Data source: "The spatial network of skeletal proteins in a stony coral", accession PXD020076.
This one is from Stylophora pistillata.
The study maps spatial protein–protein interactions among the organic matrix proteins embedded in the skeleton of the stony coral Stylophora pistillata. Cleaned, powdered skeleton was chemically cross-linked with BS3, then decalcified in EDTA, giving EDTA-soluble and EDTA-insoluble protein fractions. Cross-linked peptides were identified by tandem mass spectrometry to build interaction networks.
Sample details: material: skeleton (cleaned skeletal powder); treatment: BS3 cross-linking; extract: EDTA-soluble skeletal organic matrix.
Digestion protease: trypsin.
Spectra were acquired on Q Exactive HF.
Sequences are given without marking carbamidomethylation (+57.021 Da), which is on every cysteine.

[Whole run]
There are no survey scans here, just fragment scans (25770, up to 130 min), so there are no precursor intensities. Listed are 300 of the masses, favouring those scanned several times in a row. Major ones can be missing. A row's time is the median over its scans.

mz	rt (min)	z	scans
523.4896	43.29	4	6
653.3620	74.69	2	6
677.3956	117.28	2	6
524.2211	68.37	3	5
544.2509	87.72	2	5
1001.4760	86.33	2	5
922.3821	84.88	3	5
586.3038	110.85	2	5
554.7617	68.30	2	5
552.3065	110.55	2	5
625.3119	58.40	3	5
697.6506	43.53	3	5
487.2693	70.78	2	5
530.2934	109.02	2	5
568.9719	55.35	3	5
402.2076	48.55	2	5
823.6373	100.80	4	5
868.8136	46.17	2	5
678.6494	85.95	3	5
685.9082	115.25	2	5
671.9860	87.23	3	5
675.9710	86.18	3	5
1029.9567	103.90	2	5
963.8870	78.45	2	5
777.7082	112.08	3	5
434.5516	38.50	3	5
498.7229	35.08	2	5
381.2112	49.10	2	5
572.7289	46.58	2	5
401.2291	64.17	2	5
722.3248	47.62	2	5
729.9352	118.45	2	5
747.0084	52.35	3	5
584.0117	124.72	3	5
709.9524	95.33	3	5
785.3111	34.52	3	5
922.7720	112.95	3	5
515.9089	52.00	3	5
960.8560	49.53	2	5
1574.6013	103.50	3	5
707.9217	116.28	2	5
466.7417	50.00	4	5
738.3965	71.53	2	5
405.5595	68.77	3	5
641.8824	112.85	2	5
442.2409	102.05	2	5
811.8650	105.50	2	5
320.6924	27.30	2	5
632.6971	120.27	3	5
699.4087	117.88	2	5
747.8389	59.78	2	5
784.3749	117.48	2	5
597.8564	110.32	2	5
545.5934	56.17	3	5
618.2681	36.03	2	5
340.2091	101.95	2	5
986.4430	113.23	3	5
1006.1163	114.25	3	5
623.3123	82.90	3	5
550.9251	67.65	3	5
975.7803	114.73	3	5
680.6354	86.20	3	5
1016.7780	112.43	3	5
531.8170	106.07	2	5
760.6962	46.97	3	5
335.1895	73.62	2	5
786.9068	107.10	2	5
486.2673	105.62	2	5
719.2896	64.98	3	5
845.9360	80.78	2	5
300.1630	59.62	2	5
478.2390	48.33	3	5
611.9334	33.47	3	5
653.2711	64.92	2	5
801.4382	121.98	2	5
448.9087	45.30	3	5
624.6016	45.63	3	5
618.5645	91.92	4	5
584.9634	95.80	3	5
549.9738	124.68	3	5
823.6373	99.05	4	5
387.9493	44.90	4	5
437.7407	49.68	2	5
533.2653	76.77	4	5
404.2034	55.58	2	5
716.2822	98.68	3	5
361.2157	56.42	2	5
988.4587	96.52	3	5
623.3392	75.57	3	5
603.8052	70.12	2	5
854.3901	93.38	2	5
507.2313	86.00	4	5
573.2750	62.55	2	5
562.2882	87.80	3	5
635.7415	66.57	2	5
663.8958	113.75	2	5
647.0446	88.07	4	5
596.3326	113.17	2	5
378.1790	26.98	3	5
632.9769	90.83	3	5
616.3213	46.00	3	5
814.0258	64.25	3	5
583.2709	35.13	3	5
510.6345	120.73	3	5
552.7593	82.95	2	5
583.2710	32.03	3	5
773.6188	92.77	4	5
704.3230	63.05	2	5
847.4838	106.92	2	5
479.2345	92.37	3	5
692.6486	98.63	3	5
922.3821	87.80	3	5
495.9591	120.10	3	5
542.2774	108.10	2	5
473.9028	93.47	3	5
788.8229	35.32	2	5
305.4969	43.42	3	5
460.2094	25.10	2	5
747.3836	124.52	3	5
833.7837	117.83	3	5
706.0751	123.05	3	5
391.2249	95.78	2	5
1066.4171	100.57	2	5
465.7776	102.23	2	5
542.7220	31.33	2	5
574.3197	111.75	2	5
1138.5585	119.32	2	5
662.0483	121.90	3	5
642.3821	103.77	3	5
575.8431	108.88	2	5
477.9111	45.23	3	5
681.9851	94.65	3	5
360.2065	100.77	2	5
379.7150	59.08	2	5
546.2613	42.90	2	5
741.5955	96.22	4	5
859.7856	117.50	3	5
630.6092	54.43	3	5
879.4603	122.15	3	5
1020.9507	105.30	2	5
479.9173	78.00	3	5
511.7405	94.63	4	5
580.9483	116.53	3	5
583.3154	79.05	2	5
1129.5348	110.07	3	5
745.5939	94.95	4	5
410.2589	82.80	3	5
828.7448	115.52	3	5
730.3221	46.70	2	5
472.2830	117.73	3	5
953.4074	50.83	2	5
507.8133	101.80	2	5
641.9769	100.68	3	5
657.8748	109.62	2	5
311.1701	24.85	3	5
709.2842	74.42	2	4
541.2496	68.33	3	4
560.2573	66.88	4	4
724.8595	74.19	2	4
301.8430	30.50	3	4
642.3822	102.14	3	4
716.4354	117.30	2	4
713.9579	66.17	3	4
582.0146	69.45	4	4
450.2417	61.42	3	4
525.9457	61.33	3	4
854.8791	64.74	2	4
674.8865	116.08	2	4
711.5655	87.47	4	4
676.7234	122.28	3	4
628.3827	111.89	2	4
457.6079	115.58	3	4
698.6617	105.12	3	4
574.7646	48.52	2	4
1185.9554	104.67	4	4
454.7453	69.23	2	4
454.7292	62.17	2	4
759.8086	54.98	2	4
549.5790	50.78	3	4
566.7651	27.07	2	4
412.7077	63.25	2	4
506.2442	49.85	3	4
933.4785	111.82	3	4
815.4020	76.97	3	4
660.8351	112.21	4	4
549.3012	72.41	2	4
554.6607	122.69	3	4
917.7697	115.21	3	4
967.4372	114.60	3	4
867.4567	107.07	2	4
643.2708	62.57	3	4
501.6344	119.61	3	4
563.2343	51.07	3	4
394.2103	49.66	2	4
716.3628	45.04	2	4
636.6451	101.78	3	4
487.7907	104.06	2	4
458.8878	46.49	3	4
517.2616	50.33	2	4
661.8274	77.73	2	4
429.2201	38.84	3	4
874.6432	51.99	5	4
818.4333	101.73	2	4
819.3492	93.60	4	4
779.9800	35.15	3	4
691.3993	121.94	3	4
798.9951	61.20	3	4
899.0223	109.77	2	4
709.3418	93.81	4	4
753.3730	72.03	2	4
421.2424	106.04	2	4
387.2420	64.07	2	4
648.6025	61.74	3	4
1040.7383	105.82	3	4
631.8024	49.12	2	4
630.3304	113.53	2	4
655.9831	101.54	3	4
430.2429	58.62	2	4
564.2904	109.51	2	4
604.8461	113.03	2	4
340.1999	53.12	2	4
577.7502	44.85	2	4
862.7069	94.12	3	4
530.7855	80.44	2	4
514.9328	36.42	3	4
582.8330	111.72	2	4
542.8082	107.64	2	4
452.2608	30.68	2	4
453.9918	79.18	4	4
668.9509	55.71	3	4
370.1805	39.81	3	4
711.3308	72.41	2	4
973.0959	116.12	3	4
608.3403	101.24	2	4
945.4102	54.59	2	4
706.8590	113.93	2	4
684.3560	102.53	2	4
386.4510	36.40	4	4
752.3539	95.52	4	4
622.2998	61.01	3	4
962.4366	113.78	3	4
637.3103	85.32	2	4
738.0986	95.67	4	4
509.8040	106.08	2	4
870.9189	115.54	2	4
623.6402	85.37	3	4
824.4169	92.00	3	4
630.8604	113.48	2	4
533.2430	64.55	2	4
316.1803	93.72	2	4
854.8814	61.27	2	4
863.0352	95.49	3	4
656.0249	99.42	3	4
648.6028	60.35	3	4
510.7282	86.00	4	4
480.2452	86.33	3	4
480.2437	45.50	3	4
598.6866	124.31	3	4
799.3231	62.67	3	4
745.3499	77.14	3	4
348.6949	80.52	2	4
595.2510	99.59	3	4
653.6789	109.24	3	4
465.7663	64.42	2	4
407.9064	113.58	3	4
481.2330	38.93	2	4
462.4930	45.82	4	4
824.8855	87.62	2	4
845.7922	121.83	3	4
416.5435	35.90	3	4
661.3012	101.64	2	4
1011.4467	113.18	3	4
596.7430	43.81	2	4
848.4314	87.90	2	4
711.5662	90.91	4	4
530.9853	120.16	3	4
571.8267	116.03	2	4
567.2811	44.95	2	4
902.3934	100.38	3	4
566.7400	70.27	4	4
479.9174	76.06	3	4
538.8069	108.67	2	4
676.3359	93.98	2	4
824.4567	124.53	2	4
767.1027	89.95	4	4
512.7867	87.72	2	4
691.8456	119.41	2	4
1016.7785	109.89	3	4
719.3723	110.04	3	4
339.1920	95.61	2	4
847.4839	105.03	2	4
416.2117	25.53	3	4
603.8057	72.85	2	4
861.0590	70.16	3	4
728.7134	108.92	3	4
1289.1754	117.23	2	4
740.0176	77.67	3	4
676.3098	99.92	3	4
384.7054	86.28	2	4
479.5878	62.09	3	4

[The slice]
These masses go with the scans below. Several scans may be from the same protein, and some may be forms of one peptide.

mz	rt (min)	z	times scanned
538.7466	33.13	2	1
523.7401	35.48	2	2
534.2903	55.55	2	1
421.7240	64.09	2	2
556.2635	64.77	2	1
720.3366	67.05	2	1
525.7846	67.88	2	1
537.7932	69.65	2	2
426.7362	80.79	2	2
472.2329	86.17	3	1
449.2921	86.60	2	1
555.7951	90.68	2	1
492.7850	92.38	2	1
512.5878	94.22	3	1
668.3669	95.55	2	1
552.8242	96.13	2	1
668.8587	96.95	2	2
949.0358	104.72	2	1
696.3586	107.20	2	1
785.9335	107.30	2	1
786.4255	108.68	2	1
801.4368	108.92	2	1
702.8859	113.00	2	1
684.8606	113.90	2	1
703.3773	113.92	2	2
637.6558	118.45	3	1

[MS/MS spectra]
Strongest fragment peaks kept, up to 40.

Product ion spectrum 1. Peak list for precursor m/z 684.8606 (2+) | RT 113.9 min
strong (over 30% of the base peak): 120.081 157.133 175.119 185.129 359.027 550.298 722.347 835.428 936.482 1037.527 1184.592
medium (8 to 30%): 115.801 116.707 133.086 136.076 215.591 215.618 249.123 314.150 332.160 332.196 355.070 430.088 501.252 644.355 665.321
Annotated peaks: imm. F = 120.081 | y6 = 722.347 | a2 = 157.133 | b2 = 185.129 | y9 = 1037.527 | y8 = 936.482 | y4 = 550.298 | y7 = 835.428 | y10 = 1184.592 | y1 = 175.119 | int FT = 249.123 | y5 = 665.321 | b3 = 332.196
Ranking: {"ALFTTLGDVFER": "near certain"}
Protein: Deleted in malignant brain tumors 1 protein (DMBT1, A0A2B4S8Z0)

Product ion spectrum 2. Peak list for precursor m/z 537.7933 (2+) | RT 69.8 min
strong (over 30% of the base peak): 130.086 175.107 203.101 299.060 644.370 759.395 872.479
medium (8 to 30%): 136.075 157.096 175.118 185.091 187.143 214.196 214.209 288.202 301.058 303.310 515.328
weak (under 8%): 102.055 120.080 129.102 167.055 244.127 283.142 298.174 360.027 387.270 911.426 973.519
Annotated peaks: y7 = 872.479 | y6 = 759.395 | a2 = 175.107 | b2 = 203.101 | y5 = 644.370 | b2-H2O = 185.091 | y4 = 515.328 | y1 = 175.118 | y2 = 288.202 | y8 = 973.519 | y3 = 387.270 | b3-H2O = 298.174 | imm. E = 102.055
Ranking: {"TTLDEQVLR": "near certain"}
Protein: Calsyntenin-2 (CLSTN2, A0A2B4S5H8)

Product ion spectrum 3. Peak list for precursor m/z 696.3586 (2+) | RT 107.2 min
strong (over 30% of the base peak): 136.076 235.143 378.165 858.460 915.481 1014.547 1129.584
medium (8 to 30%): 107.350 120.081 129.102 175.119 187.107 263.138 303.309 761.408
Annotated peaks: y8 = 915.481 | b3 = 378.165 | y7 = 858.460 | a2 = 235.143 | imm. Y = 136.076 | y10 = 1129.584 | y9 = 1014.547 | y1 = 175.119 | b2 = 263.138 | imm. F = 120.081 | y6 = 761.408
Ranking: {"VYDVGPGPVWFR": "near certain"}
Protein: Deleted in malignant brain tumors 1 protein (DMBT1, A0A2B4S8Z0)

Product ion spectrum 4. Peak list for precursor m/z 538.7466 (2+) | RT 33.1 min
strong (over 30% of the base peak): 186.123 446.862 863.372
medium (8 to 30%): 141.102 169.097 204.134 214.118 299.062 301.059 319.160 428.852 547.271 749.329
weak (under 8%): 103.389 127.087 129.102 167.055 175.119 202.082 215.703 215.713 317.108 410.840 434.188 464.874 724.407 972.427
Annotated peaks: a2 = 186.123 | y8 = 863.372 | y3 = 319.160 | y2 = 204.134 | b2 = 214.118 | y7 = 749.329 | y5 = 547.271 | y1-H2O = 129.102 | y4 = 434.188 | int NSD = 317.108 | int NS = 202.082
Ranking: {"NVNSDLDN[+0.9840]GK": "near certain"}
Protein: Collagen triple helix repeat-containing protein 1 (Cthrc1, A0A2B4SSN4)

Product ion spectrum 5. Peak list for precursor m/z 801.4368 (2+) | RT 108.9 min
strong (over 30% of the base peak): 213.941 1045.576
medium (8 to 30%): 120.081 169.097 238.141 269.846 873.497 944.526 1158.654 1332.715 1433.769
Annotated peaks: y10 = 1045.576 | y13 = 1332.715 | y9 = 944.526 | b2 = 169.097 | y8 = 873.497 | y14 = 1433.769 | y11 = 1158.654
Ranking: {"APTSSLTAATVWGALR": "very likely"}
Protein: beta-N-acetylhexosaminidase (HEXB, A0A2B4S6E3)

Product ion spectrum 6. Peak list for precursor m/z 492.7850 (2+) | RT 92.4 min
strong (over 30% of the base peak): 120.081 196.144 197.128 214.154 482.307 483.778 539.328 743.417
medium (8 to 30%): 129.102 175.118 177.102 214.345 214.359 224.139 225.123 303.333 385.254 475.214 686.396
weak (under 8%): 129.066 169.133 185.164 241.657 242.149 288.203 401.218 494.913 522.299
Annotated peaks: y7 = 743.417 | y5 = 539.328 | imm. F = 120.081 | parent-H2O^2+ = 483.778 | a2 = 214.154 | y4 = 482.307 | y1 = 175.118 | b2-H2O = 224.139 | y3 = 385.254 | y6 = 686.396 | b2-NH3 = 225.123 | y4^2+ = 241.657 | b2 = 242.149 | y2 = 288.203 | y5-NH3 = 522.299
Ranking: {"QLGFGPPIR": "near certain"}
Protein: Deleted in malignant brain tumors 1 protein (DMBT1, A0A2B4S8Z0)

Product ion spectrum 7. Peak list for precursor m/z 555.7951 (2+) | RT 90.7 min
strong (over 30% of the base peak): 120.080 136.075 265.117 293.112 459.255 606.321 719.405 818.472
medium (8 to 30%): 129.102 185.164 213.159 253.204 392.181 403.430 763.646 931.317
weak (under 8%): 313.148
Annotated peaks: imm. Y = 136.075 | a2 = 265.117 | b2 = 293.112 | y5 = 459.255 | y8 = 818.472 | y6 = 606.321 | imm. F = 120.080 | y7 = 719.405 | int VL = 213.159 | y1-H2O = 129.102 | int VL-CO = 185.164 | b3 = 392.181 | int PSGA = 313.148
Ranking: {"YEVLFPSGAK": "very likely"}
Protein: Neurogenic locus notch-like protein 2 (Notch2, A0A2B4RJK3)

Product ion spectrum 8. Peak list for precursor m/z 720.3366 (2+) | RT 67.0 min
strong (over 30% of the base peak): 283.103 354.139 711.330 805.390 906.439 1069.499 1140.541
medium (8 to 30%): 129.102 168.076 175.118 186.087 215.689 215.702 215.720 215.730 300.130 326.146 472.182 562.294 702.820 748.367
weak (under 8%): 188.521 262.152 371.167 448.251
Annotated peaks: y8 = 906.439 | b3-NH3 = 283.103 | y9 = 1069.499 | y7 = 805.390 | parent-H2O^2+ = 711.330 | b4-NH3 = 354.139 | y10 = 1140.541 | b3 = 300.130 | y5 = 562.294 | b2-H2O = 168.076 | y1 = 175.118 | b2 = 186.087 | y6 = 748.367 | y2 = 262.152 | b4 = 371.167 | y4 = 448.251
Ranking: {"QGNAYTGWNSVSR": "near certain"}
Protein: Collagen triple helix repeat-containing protein 1 (Cthrc1, A0A2B4SSN4)

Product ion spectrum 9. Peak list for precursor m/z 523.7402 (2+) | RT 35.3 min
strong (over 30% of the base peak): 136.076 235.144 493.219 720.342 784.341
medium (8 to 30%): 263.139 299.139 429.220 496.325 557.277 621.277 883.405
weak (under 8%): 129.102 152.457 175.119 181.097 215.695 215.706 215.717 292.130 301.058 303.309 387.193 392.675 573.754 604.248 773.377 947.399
Annotated peaks: imm. Y = 136.076 | a2 = 235.144 | y6-CH4SO = 720.342 | y6 = 784.341 | y4 = 493.219 | y5 = 621.277 | b2 = 263.139 | y5-CH4SO = 557.277 | y4-CH4SO = 429.220 | y7-CH4SO = 883.405 | y1 = 175.119 | int YQ = 292.130 | y7 = 947.399 | y5-NH3 = 604.248 | y6^2+ = 392.675
Ranking: {"VYYQGNM[+15.9949]R": "very likely"}
Protein: Collagen triple helix repeat-containing protein 1 (Cthrc1, A0A2B4SSN4)

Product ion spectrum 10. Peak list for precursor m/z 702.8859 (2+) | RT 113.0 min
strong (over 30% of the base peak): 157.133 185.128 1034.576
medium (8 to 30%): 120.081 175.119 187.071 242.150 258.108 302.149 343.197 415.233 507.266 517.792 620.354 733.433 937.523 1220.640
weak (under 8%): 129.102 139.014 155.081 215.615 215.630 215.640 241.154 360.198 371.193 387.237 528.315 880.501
Annotated peaks: y9 = 1034.576 | a2 = 157.133 | b2 = 185.128 | b3 = 242.150 | y4 = 507.266 | y11 = 1220.640 | y9^2+ = 517.792 | y5 = 620.354 | y6 = 733.433 | int PGF = 302.149 | y8 = 937.523 | int GE = 187.071 | int PGFL = 415.233 | imm. F = 120.081 | y1 = 175.119 | a4 = 343.197 | y3 = 360.198 | y7 = 880.501 | int PG = 155.081 | int PGFLI = 528.315 | b4 = 371.193
Ranking: {"AIGEPGFLIFANR": "near certain"}
Protein: Very low-density lipoprotein receptor (Vldlr, A0A2B4RP27)

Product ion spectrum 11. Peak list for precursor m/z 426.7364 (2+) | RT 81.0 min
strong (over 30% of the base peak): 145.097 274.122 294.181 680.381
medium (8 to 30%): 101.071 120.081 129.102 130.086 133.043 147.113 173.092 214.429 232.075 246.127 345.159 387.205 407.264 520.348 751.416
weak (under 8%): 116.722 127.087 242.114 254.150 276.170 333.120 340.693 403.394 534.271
Annotated peaks: a2 = 145.097 | y2 = 294.181 | y5 = 680.381 | int CL = 274.122 | b2 = 173.092 | int CL-CO = 246.127 | y6 = 751.416 | y1 = 147.113 | int CLI = 387.205 | imm. C(cam) = 133.043 | imm. F = 120.081 | y3 = 407.264 | int ACL = 345.159 | y1-H2O = 129.102 | y4 = 520.348 | int AC = 232.075 | y1-NH3 = 130.086 | y2-H2O = 276.170 | int CLIF = 534.271 | y5^2+ = 340.693 | b3 = 333.120
Ranking: {"TACLIFK": "near certain"}
Protein: Lactadherin (Mfge8, A0A2B4RAP5)

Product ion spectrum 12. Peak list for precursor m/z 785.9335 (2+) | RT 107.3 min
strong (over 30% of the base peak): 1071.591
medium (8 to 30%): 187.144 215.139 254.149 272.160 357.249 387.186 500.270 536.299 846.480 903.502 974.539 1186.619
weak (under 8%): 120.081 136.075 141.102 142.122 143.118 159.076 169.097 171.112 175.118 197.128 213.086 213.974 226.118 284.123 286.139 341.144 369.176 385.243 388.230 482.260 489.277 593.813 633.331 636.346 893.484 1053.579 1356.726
Annotated peaks: y10 = 1071.591 | y8 = 903.502 | y10^2+ = 536.299 | int TGLD = 387.186 | b3-H2O = 254.149 | y11 = 1186.619 | b2 = 215.139 | y7 = 846.480 | b3 = 272.160 | a2 = 187.144 | b5 = 500.270 | y9 = 974.539 | a4 = 357.249 | y4 = 489.277 | y13 = 1356.726 | b2-H2O = 197.128 | int PA = 169.097 | y5 = 636.346 | int GLD = 286.139 | y1 = 175.118 | int GL = 171.112 | imm. F = 120.081 | int GL-CO = 143.118 | int PAG = 226.118 | y3 = 388.230 | b5-H2O = 482.260 | int DPA = 284.123 | int PA-CO = 141.102 | int DP = 213.086 | b4 = 385.243 | y11^2+ = 593.813 | int DPAG = 341.144 | y10-H2O = 1053.579 | int TG = 159.076
Ranking: {"ITGLDPAGPLFTNVR": "near certain"}
Protein: Pancreatic lipase-related protein 2 (PNLIPRP2, A0A2B4S6M7)

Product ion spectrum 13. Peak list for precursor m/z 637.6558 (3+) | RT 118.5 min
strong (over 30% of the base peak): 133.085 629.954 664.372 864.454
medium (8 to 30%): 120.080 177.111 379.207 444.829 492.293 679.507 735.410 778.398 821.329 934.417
Annotated peaks: y8 = 864.454 | y6 = 664.372 | y3 = 379.207 | y7 = 735.410 | b9 = 934.417 | b8 = 821.329 | y4 = 492.293 | imm. F = 120.080
Ranking: {"M[+15.9949]LDGTATDLLEATALGFR": "very likely"}
Protein: PC3-like endoprotease variant B (AWC38_SpisGene1692, A0A2B4SW23)

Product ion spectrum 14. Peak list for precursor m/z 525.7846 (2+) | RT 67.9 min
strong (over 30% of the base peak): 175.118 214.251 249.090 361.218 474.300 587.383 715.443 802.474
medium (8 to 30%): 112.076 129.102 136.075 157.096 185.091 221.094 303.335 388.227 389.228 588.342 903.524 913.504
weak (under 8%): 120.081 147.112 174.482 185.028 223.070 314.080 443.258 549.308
Annotated peaks: y7 = 802.474 | y4 = 474.300 | y5 = 587.383 | y3 = 361.218 | y6 = 715.443 | b2 = 249.090 | y1 = 175.118 | a2 = 221.094 | y8 = 903.524 | b2-CH4SO = 185.091 | y8-H2O^2+ = 443.258
Ranking: {"M[+15.9949]TSQLLSVR": "near certain"}
Protein: PC3-like endoprotease variant B (AWC38_SpisGene1692, A0A2B4SW23)

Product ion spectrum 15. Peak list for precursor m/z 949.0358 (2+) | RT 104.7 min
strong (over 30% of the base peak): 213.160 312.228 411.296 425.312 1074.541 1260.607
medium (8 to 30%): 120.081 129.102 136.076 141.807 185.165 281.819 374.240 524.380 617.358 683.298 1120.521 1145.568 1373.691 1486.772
Annotated peaks: no ion series assigned
Ranking: no confident match

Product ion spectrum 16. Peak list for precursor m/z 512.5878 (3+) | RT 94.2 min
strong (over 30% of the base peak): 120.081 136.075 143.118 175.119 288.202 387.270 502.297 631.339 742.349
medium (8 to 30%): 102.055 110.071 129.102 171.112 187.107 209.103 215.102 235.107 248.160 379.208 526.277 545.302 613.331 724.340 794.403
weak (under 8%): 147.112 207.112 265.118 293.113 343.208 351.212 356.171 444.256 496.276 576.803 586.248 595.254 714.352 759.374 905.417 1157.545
Annotated peaks: imm. Y = 136.075 | y4 = 502.297 | y5 = 631.339 | imm. F = 120.081 | a2 = 143.118 | y3 = 387.270 | y1 = 175.119 | y2 = 288.202 | b7 = 742.349 | int AH = 209.103 | y5-H2O = 613.331 | b7-H2O = 724.340 | imm. E = 102.055 | y6 = 794.403 | imm. H = 110.071 | b5 = 526.277 | b4 = 379.208 | b2 = 171.112 | int FS = 235.107 | int DV-CO = 187.107 | int DV = 215.102 | b8 = 905.417 | int FS-CO = 207.112 | a7 = 714.352 | int AHF = 356.171 | y9 = 1157.545 | a4 = 351.212 | int EY-CO = 265.118 | int EY = 293.113
Ranking: {"GIAHFSEYEDVLR": "near certain"}
Protein: Calsyntenin-2 (CLSTN2, A0A2B4S5H8)

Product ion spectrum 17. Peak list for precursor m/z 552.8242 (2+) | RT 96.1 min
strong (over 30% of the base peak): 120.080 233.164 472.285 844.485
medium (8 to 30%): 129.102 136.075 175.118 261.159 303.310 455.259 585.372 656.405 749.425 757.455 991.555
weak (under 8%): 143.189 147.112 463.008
Annotated peaks: y8 = 844.485 | imm. F = 120.080 | a2 = 233.164 | y4 = 472.285 | y6 = 656.405 | b2 = 261.159 | y1 = 175.118 | y5 = 585.372 | y9 = 991.555 | y7 = 757.455 | y4-NH3 = 455.259
Ranking: {"IFSTALPISR": "near certain"}
Protein: Uncharacterized protein (AWC38_SpisGene20304, A0A2B4RGG3)

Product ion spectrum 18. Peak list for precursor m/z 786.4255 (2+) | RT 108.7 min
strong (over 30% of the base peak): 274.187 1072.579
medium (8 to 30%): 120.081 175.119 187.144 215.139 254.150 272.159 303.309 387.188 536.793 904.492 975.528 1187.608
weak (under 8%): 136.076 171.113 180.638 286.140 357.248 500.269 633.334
Compared with scan 12, this peptide measures about 0.98 Da heavier. The peaks in common include scan 12's b2, b3, b5 and y1. Moved by the same mass, divided by the ion's charge: that scan's y8 to 904.492, y9 to 975.528, y10 to 1072.579, y10^2+ to 536.793, y11 to 1187.608.
Annotated peaks: y10 = 1072.579 | y2 = 274.187 | imm. F = 120.081 | int TGLD = 387.188 | b2 = 215.139 | y10^2+ = 536.793 | b3-H2O = 254.150 | a2 = 187.144 | b3 = 272.159 | y1 = 175.119 | y8 = 904.492 | y11 = 1187.608 | y9 = 975.528 | b5 = 500.269 | int GLD = 286.140 | int GL = 171.113
Ranking: {"ITGLDPAGPLFTN[+0.9840]VR": "near certain"}
Protein: Pancreatic lipase-related protein 2 (PNLIPRP2, A0A2B4S6M7)

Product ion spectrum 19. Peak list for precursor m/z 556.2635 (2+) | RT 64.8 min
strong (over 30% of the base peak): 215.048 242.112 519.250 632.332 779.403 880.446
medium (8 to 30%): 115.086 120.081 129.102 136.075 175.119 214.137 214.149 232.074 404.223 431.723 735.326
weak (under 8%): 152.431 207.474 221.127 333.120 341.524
Annotated peaks: y7 = 880.446 | y6 = 779.403 | y5 = 632.332 | y4 = 519.250 | y3 = 404.223 | b2 = 232.074 | imm. F = 120.081 | y1 = 175.119 | y7-H2O^2+ = 431.723 | b3 = 333.120
Ranking: {"ACTFLN[+0.9840]QTR": "near certain"}
Protein: Deleted in malignant brain tumors 1 protein (Dmbt1, A0A2B4SUF2)

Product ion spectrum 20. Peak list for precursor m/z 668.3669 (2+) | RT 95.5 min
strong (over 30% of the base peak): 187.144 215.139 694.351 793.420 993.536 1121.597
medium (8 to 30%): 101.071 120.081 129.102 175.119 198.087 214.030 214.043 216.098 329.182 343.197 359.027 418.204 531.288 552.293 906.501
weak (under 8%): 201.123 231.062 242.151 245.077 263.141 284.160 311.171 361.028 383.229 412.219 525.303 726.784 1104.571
Annotated peaks: a2 = 187.144 | y5 = 694.351 | y6 = 793.420 | y8 = 993.536 | y9 = 1121.597 | b2 = 215.139 | imm. Q = 101.071 | y7 = 906.501 | y1 = 175.119 | y4 = 531.288 | y3 = 418.204 | y9-H2O^2+ = 552.293 | b3 = 343.197 | int QS = 216.098 | int LQS = 329.182 | int QS-H2O = 198.087 | b4-H2O = 412.219 | int LQS-H2O = 311.171 | int LQ = 242.151 | int SL = 201.123 | y9-NH3 = 1104.571 | b5-H2O = 525.303 | int VY = 263.141
Ranking: {"TLQSLVYINER": "near certain"}
Protein: Calsyntenin-2 (CLSTN2, A0A2B4S5H8)

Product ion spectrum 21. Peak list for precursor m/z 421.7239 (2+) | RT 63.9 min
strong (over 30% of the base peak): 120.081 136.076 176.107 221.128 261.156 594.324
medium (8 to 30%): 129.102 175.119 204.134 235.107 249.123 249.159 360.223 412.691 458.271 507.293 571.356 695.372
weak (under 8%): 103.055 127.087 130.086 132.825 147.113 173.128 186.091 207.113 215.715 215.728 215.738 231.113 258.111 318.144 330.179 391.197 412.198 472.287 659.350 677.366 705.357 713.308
Annotated peaks: imm. F = 120.081 | y3 = 261.156 | y6 = 594.324 | a2 = 221.128 | y7 = 695.372 | y4 = 360.223 | y1-H2O = 129.102 | int SF = 235.107 | y5 = 507.293 | b2 = 249.123 | y2 = 204.134 | y1 = 147.113 | b2-H2O = 231.113 | b3-H2O = 318.144 | y7-H2O = 677.366 | int SF-CO = 207.113 | y1-NH3 = 130.086 | int SFVG = 391.197
Ranking: {"FTSFVGGK": "near certain"}
Protein: Neurogenic locus notch-like protein 2 (Notch2, A0A2B4RJK3)

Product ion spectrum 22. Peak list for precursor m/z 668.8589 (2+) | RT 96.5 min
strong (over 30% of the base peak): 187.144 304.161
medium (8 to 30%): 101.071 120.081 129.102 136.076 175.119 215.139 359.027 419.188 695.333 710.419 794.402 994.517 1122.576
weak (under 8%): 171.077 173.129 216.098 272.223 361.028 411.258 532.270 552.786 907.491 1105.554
Relative to scan 20, the neutral mass is about 0.98 Da heavier. Recurring here: that scan's b2 and y1. Moved by the same mass: scan 20's y3 to 419.188, y4 to 532.270, y5 to 695.333, y6 to 794.402, y7 to 907.491.
Annotated peaks: y2 = 304.161 | a2 = 187.144 | y8 = 994.517 | y5 = 695.333 | y3 = 419.188 | imm. Q = 101.071 | y6 = 794.402 | y9 = 1122.576 | imm. Y = 136.076 | b2 = 215.139 | y1 = 175.119 | y9-NH3 = 1105.554 | y9-H2O^2+ = 552.786 | int QS = 216.098 | y7 = 907.491 | y4 = 532.270
Ranking: {"TLQSLVYIN[+0.9840]ER": "near certain"}
Protein: Calsyntenin-2 (CLSTN2, A0A2B4S5H8)

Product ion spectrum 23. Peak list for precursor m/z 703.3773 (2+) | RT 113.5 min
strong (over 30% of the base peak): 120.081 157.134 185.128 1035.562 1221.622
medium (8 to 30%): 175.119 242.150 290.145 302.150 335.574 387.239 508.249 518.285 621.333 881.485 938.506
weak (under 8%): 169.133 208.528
Relative to scan 10, the neutral mass is about 0.98 Da heavier. Recurring here: that scan's b2, b3 and y1. Moved by the same mass: scan 10's y4 to 508.249, y5 to 621.333, y7 to 881.485, y8 to 938.506, y9 to 1035.562.
Annotated peaks: y9 = 1035.562 | a2 = 157.134 | b2 = 185.128 | y11 = 1221.622 | imm. F = 120.081 | y1 = 175.119 | y2 = 290.145 | b3 = 242.150 | int PGF = 302.150 | y4 = 508.249 | y7 = 881.485 | y5 = 621.333 | y9^2+ = 518.285 | y8 = 938.506
Ranking: {"AIGEPGFLIFAN[+0.9840]R": "near certain"}
Protein: Very low-density lipoprotein receptor (Vldlr, A0A2B4RP27)

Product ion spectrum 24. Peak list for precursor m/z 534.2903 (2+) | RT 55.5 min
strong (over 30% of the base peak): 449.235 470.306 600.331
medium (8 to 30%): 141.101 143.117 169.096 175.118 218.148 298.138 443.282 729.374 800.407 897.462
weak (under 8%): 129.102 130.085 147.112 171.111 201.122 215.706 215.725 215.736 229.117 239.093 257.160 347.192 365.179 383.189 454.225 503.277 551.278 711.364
Annotated peaks: y6 = 600.331 | y9^2+ = 449.235 | int PA = 169.096 | int PAE = 298.138 | a2 = 143.117 | y7 = 729.374 | int PA-CO = 141.101 | y8 = 800.407 | y2 = 218.148 | y9 = 897.462 | y1-H2O = 129.102 | y1 = 147.112 | y7-H2O = 711.364 | y1-NH3 = 130.085 | y3 = 347.192 | int EPGV = 383.189 | int VE = 229.117 | int PAEPGV = 551.278 | b2 = 171.111 | y5 = 503.277 | y2-NH3 = 201.122 | int PGVEA = 454.225
Ranking: {"GIPAEPGVEAK": "near certain"}
Protein: beta-N-acetylhexosaminidase (HEXB, A0A2B4S6E3)

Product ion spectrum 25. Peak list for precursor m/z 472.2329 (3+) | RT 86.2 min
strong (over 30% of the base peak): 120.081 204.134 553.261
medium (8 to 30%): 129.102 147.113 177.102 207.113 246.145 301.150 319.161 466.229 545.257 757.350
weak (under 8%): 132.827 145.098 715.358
Annotated peaks: imm. F = 120.081 | y5 = 553.261 | y2 = 204.134 | y1-H2O = 129.102 | y3 = 319.161 | y4 = 466.229 | b5 = 545.257 | y3-H2O = 301.150 | y7 = 757.350 | y1 = 147.113 | b7 = 715.358 | a2 = 145.098
Ranking: {"TAKDELGFSFN[+0.9840]GK": "near certain"}
Protein: Calsyntenin-2 (CLSTN2, A0A2B4S5H8)

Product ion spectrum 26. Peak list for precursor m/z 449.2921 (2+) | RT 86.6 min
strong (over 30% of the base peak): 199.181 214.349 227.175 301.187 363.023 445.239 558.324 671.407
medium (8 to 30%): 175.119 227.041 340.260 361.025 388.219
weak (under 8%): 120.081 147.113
Annotated peaks: a2 = 199.181 | y3 = 301.187 | b2 = 227.175 | y7 = 671.407 | y6 = 558.324 | y5 = 445.239 | y4 = 388.219 | b3 = 340.260 | y1 = 147.113
Ranking: {"ILILGSPGK": "near certain"}
Protein: Endoglucanase D (engD, A0A2B4SZJ2)

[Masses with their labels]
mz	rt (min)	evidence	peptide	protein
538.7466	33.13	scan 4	NVNSDLDN[+0.9840]GK	Cthrc1
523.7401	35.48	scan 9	VYYQGNM[+15.9949]R	Cthrc1
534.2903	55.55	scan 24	GIPAEPGVEAK	HEXB
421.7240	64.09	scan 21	FTSFVGGK	Notch2
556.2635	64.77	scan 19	ACTFLN[+0.9840]QTR	Dmbt1
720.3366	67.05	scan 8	QGNAYTGWNSVSR	Cthrc1
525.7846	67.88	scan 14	M[+15.9949]TSQLLSVR	PC3-like endoprotease variant B (A0A2B4SW23)
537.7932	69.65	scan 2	TTLDEQVLR	CLSTN2
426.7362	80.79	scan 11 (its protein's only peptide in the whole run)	TACLIFK	Mfge8 (rests on one peptide)
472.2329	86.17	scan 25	TAKDELGFSFN[+0.9840]GK	CLSTN2
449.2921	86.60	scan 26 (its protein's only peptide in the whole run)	ILILGSPGK	engD (rests on one peptide)
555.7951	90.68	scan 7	YEVLFPSGAK	Notch2
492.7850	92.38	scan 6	QLGFGPPIR	DMBT1
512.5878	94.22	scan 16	GIAHFSEYEDVLR	CLSTN2
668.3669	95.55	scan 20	TLQSLVYINER	CLSTN2
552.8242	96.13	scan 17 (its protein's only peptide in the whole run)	IFSTALPISR	Uncharacterized protein (A0A2B4RGG3) (rests on one peptide)
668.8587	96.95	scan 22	TLQSLVYIN[+0.9840]ER	CLSTN2
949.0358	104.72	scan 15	unlabelled	-
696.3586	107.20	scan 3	VYDVGPGPVWFR	DMBT1
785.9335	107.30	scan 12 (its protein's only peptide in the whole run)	ITGLDPAGPLFTNVR	PNLIPRP2 (rests on one peptide)
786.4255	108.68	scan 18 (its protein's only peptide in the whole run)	ITGLDPAGPLFTN[+0.9840]VR	PNLIPRP2 (rests on one peptide)
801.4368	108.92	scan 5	APTSSLTAATVWGALR	HEXB
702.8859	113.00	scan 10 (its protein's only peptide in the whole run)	AIGEPGFLIFANR	Vldlr (rests on one peptide)
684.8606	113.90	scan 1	ALFTTLGDVFER	DMBT1
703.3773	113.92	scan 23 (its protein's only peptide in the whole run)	AIGEPGFLIFAN[+0.9840]R	Vldlr (rests on one peptide)
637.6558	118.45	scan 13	M[+15.9949]LDGTATDLLEATALGFR	PC3-like endoprotease variant B (A0A2B4SW23)

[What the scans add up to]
- Scans 1, 3 and 6: 3 peptides of Deleted in malignant brain tumors 1 protein (DMBT1, A0A2B4S8Z0). These scans cover residues 307-318, 884-892 and 1029-1040 of its 1474 residues.
- Scans 2, 16, 20, 22 and 25: 4 peptides of Calsyntenin-2 (CLSTN2, A0A2B4S5H8). These scans cover residues 430-442, 603-611, 654-664 and 798-810 of its 993 residues.
- Scans 4, 8 and 9: 3 peptides of Collagen triple helix repeat-containing protein 1 (Cthrc1, A0A2B4SSN4). These scans cover residues 91-100, 117-124 and 191-203 of its 213 residues.
- Scans 5 and 24: 2 peptides of beta-N-acetylhexosaminidase (HEXB, A0A2B4S6E3). These scans cover residues 500-515 and 915-925 of its 933 residues.
- Scans 7 and 21: 2 peptides of Neurogenic locus notch-like protein 2 (Notch2, A0A2B4RJK3). These scans cover residues 662-669 and 1132-1141 of its 2132 residues.
- Scans 13 and 14: 2 peptides of PC3-like endoprotease variant B (AWC38_SpisGene1692, A0A2B4SW23). These scans cover residues 271-288 and 559-567 of its 702 residues.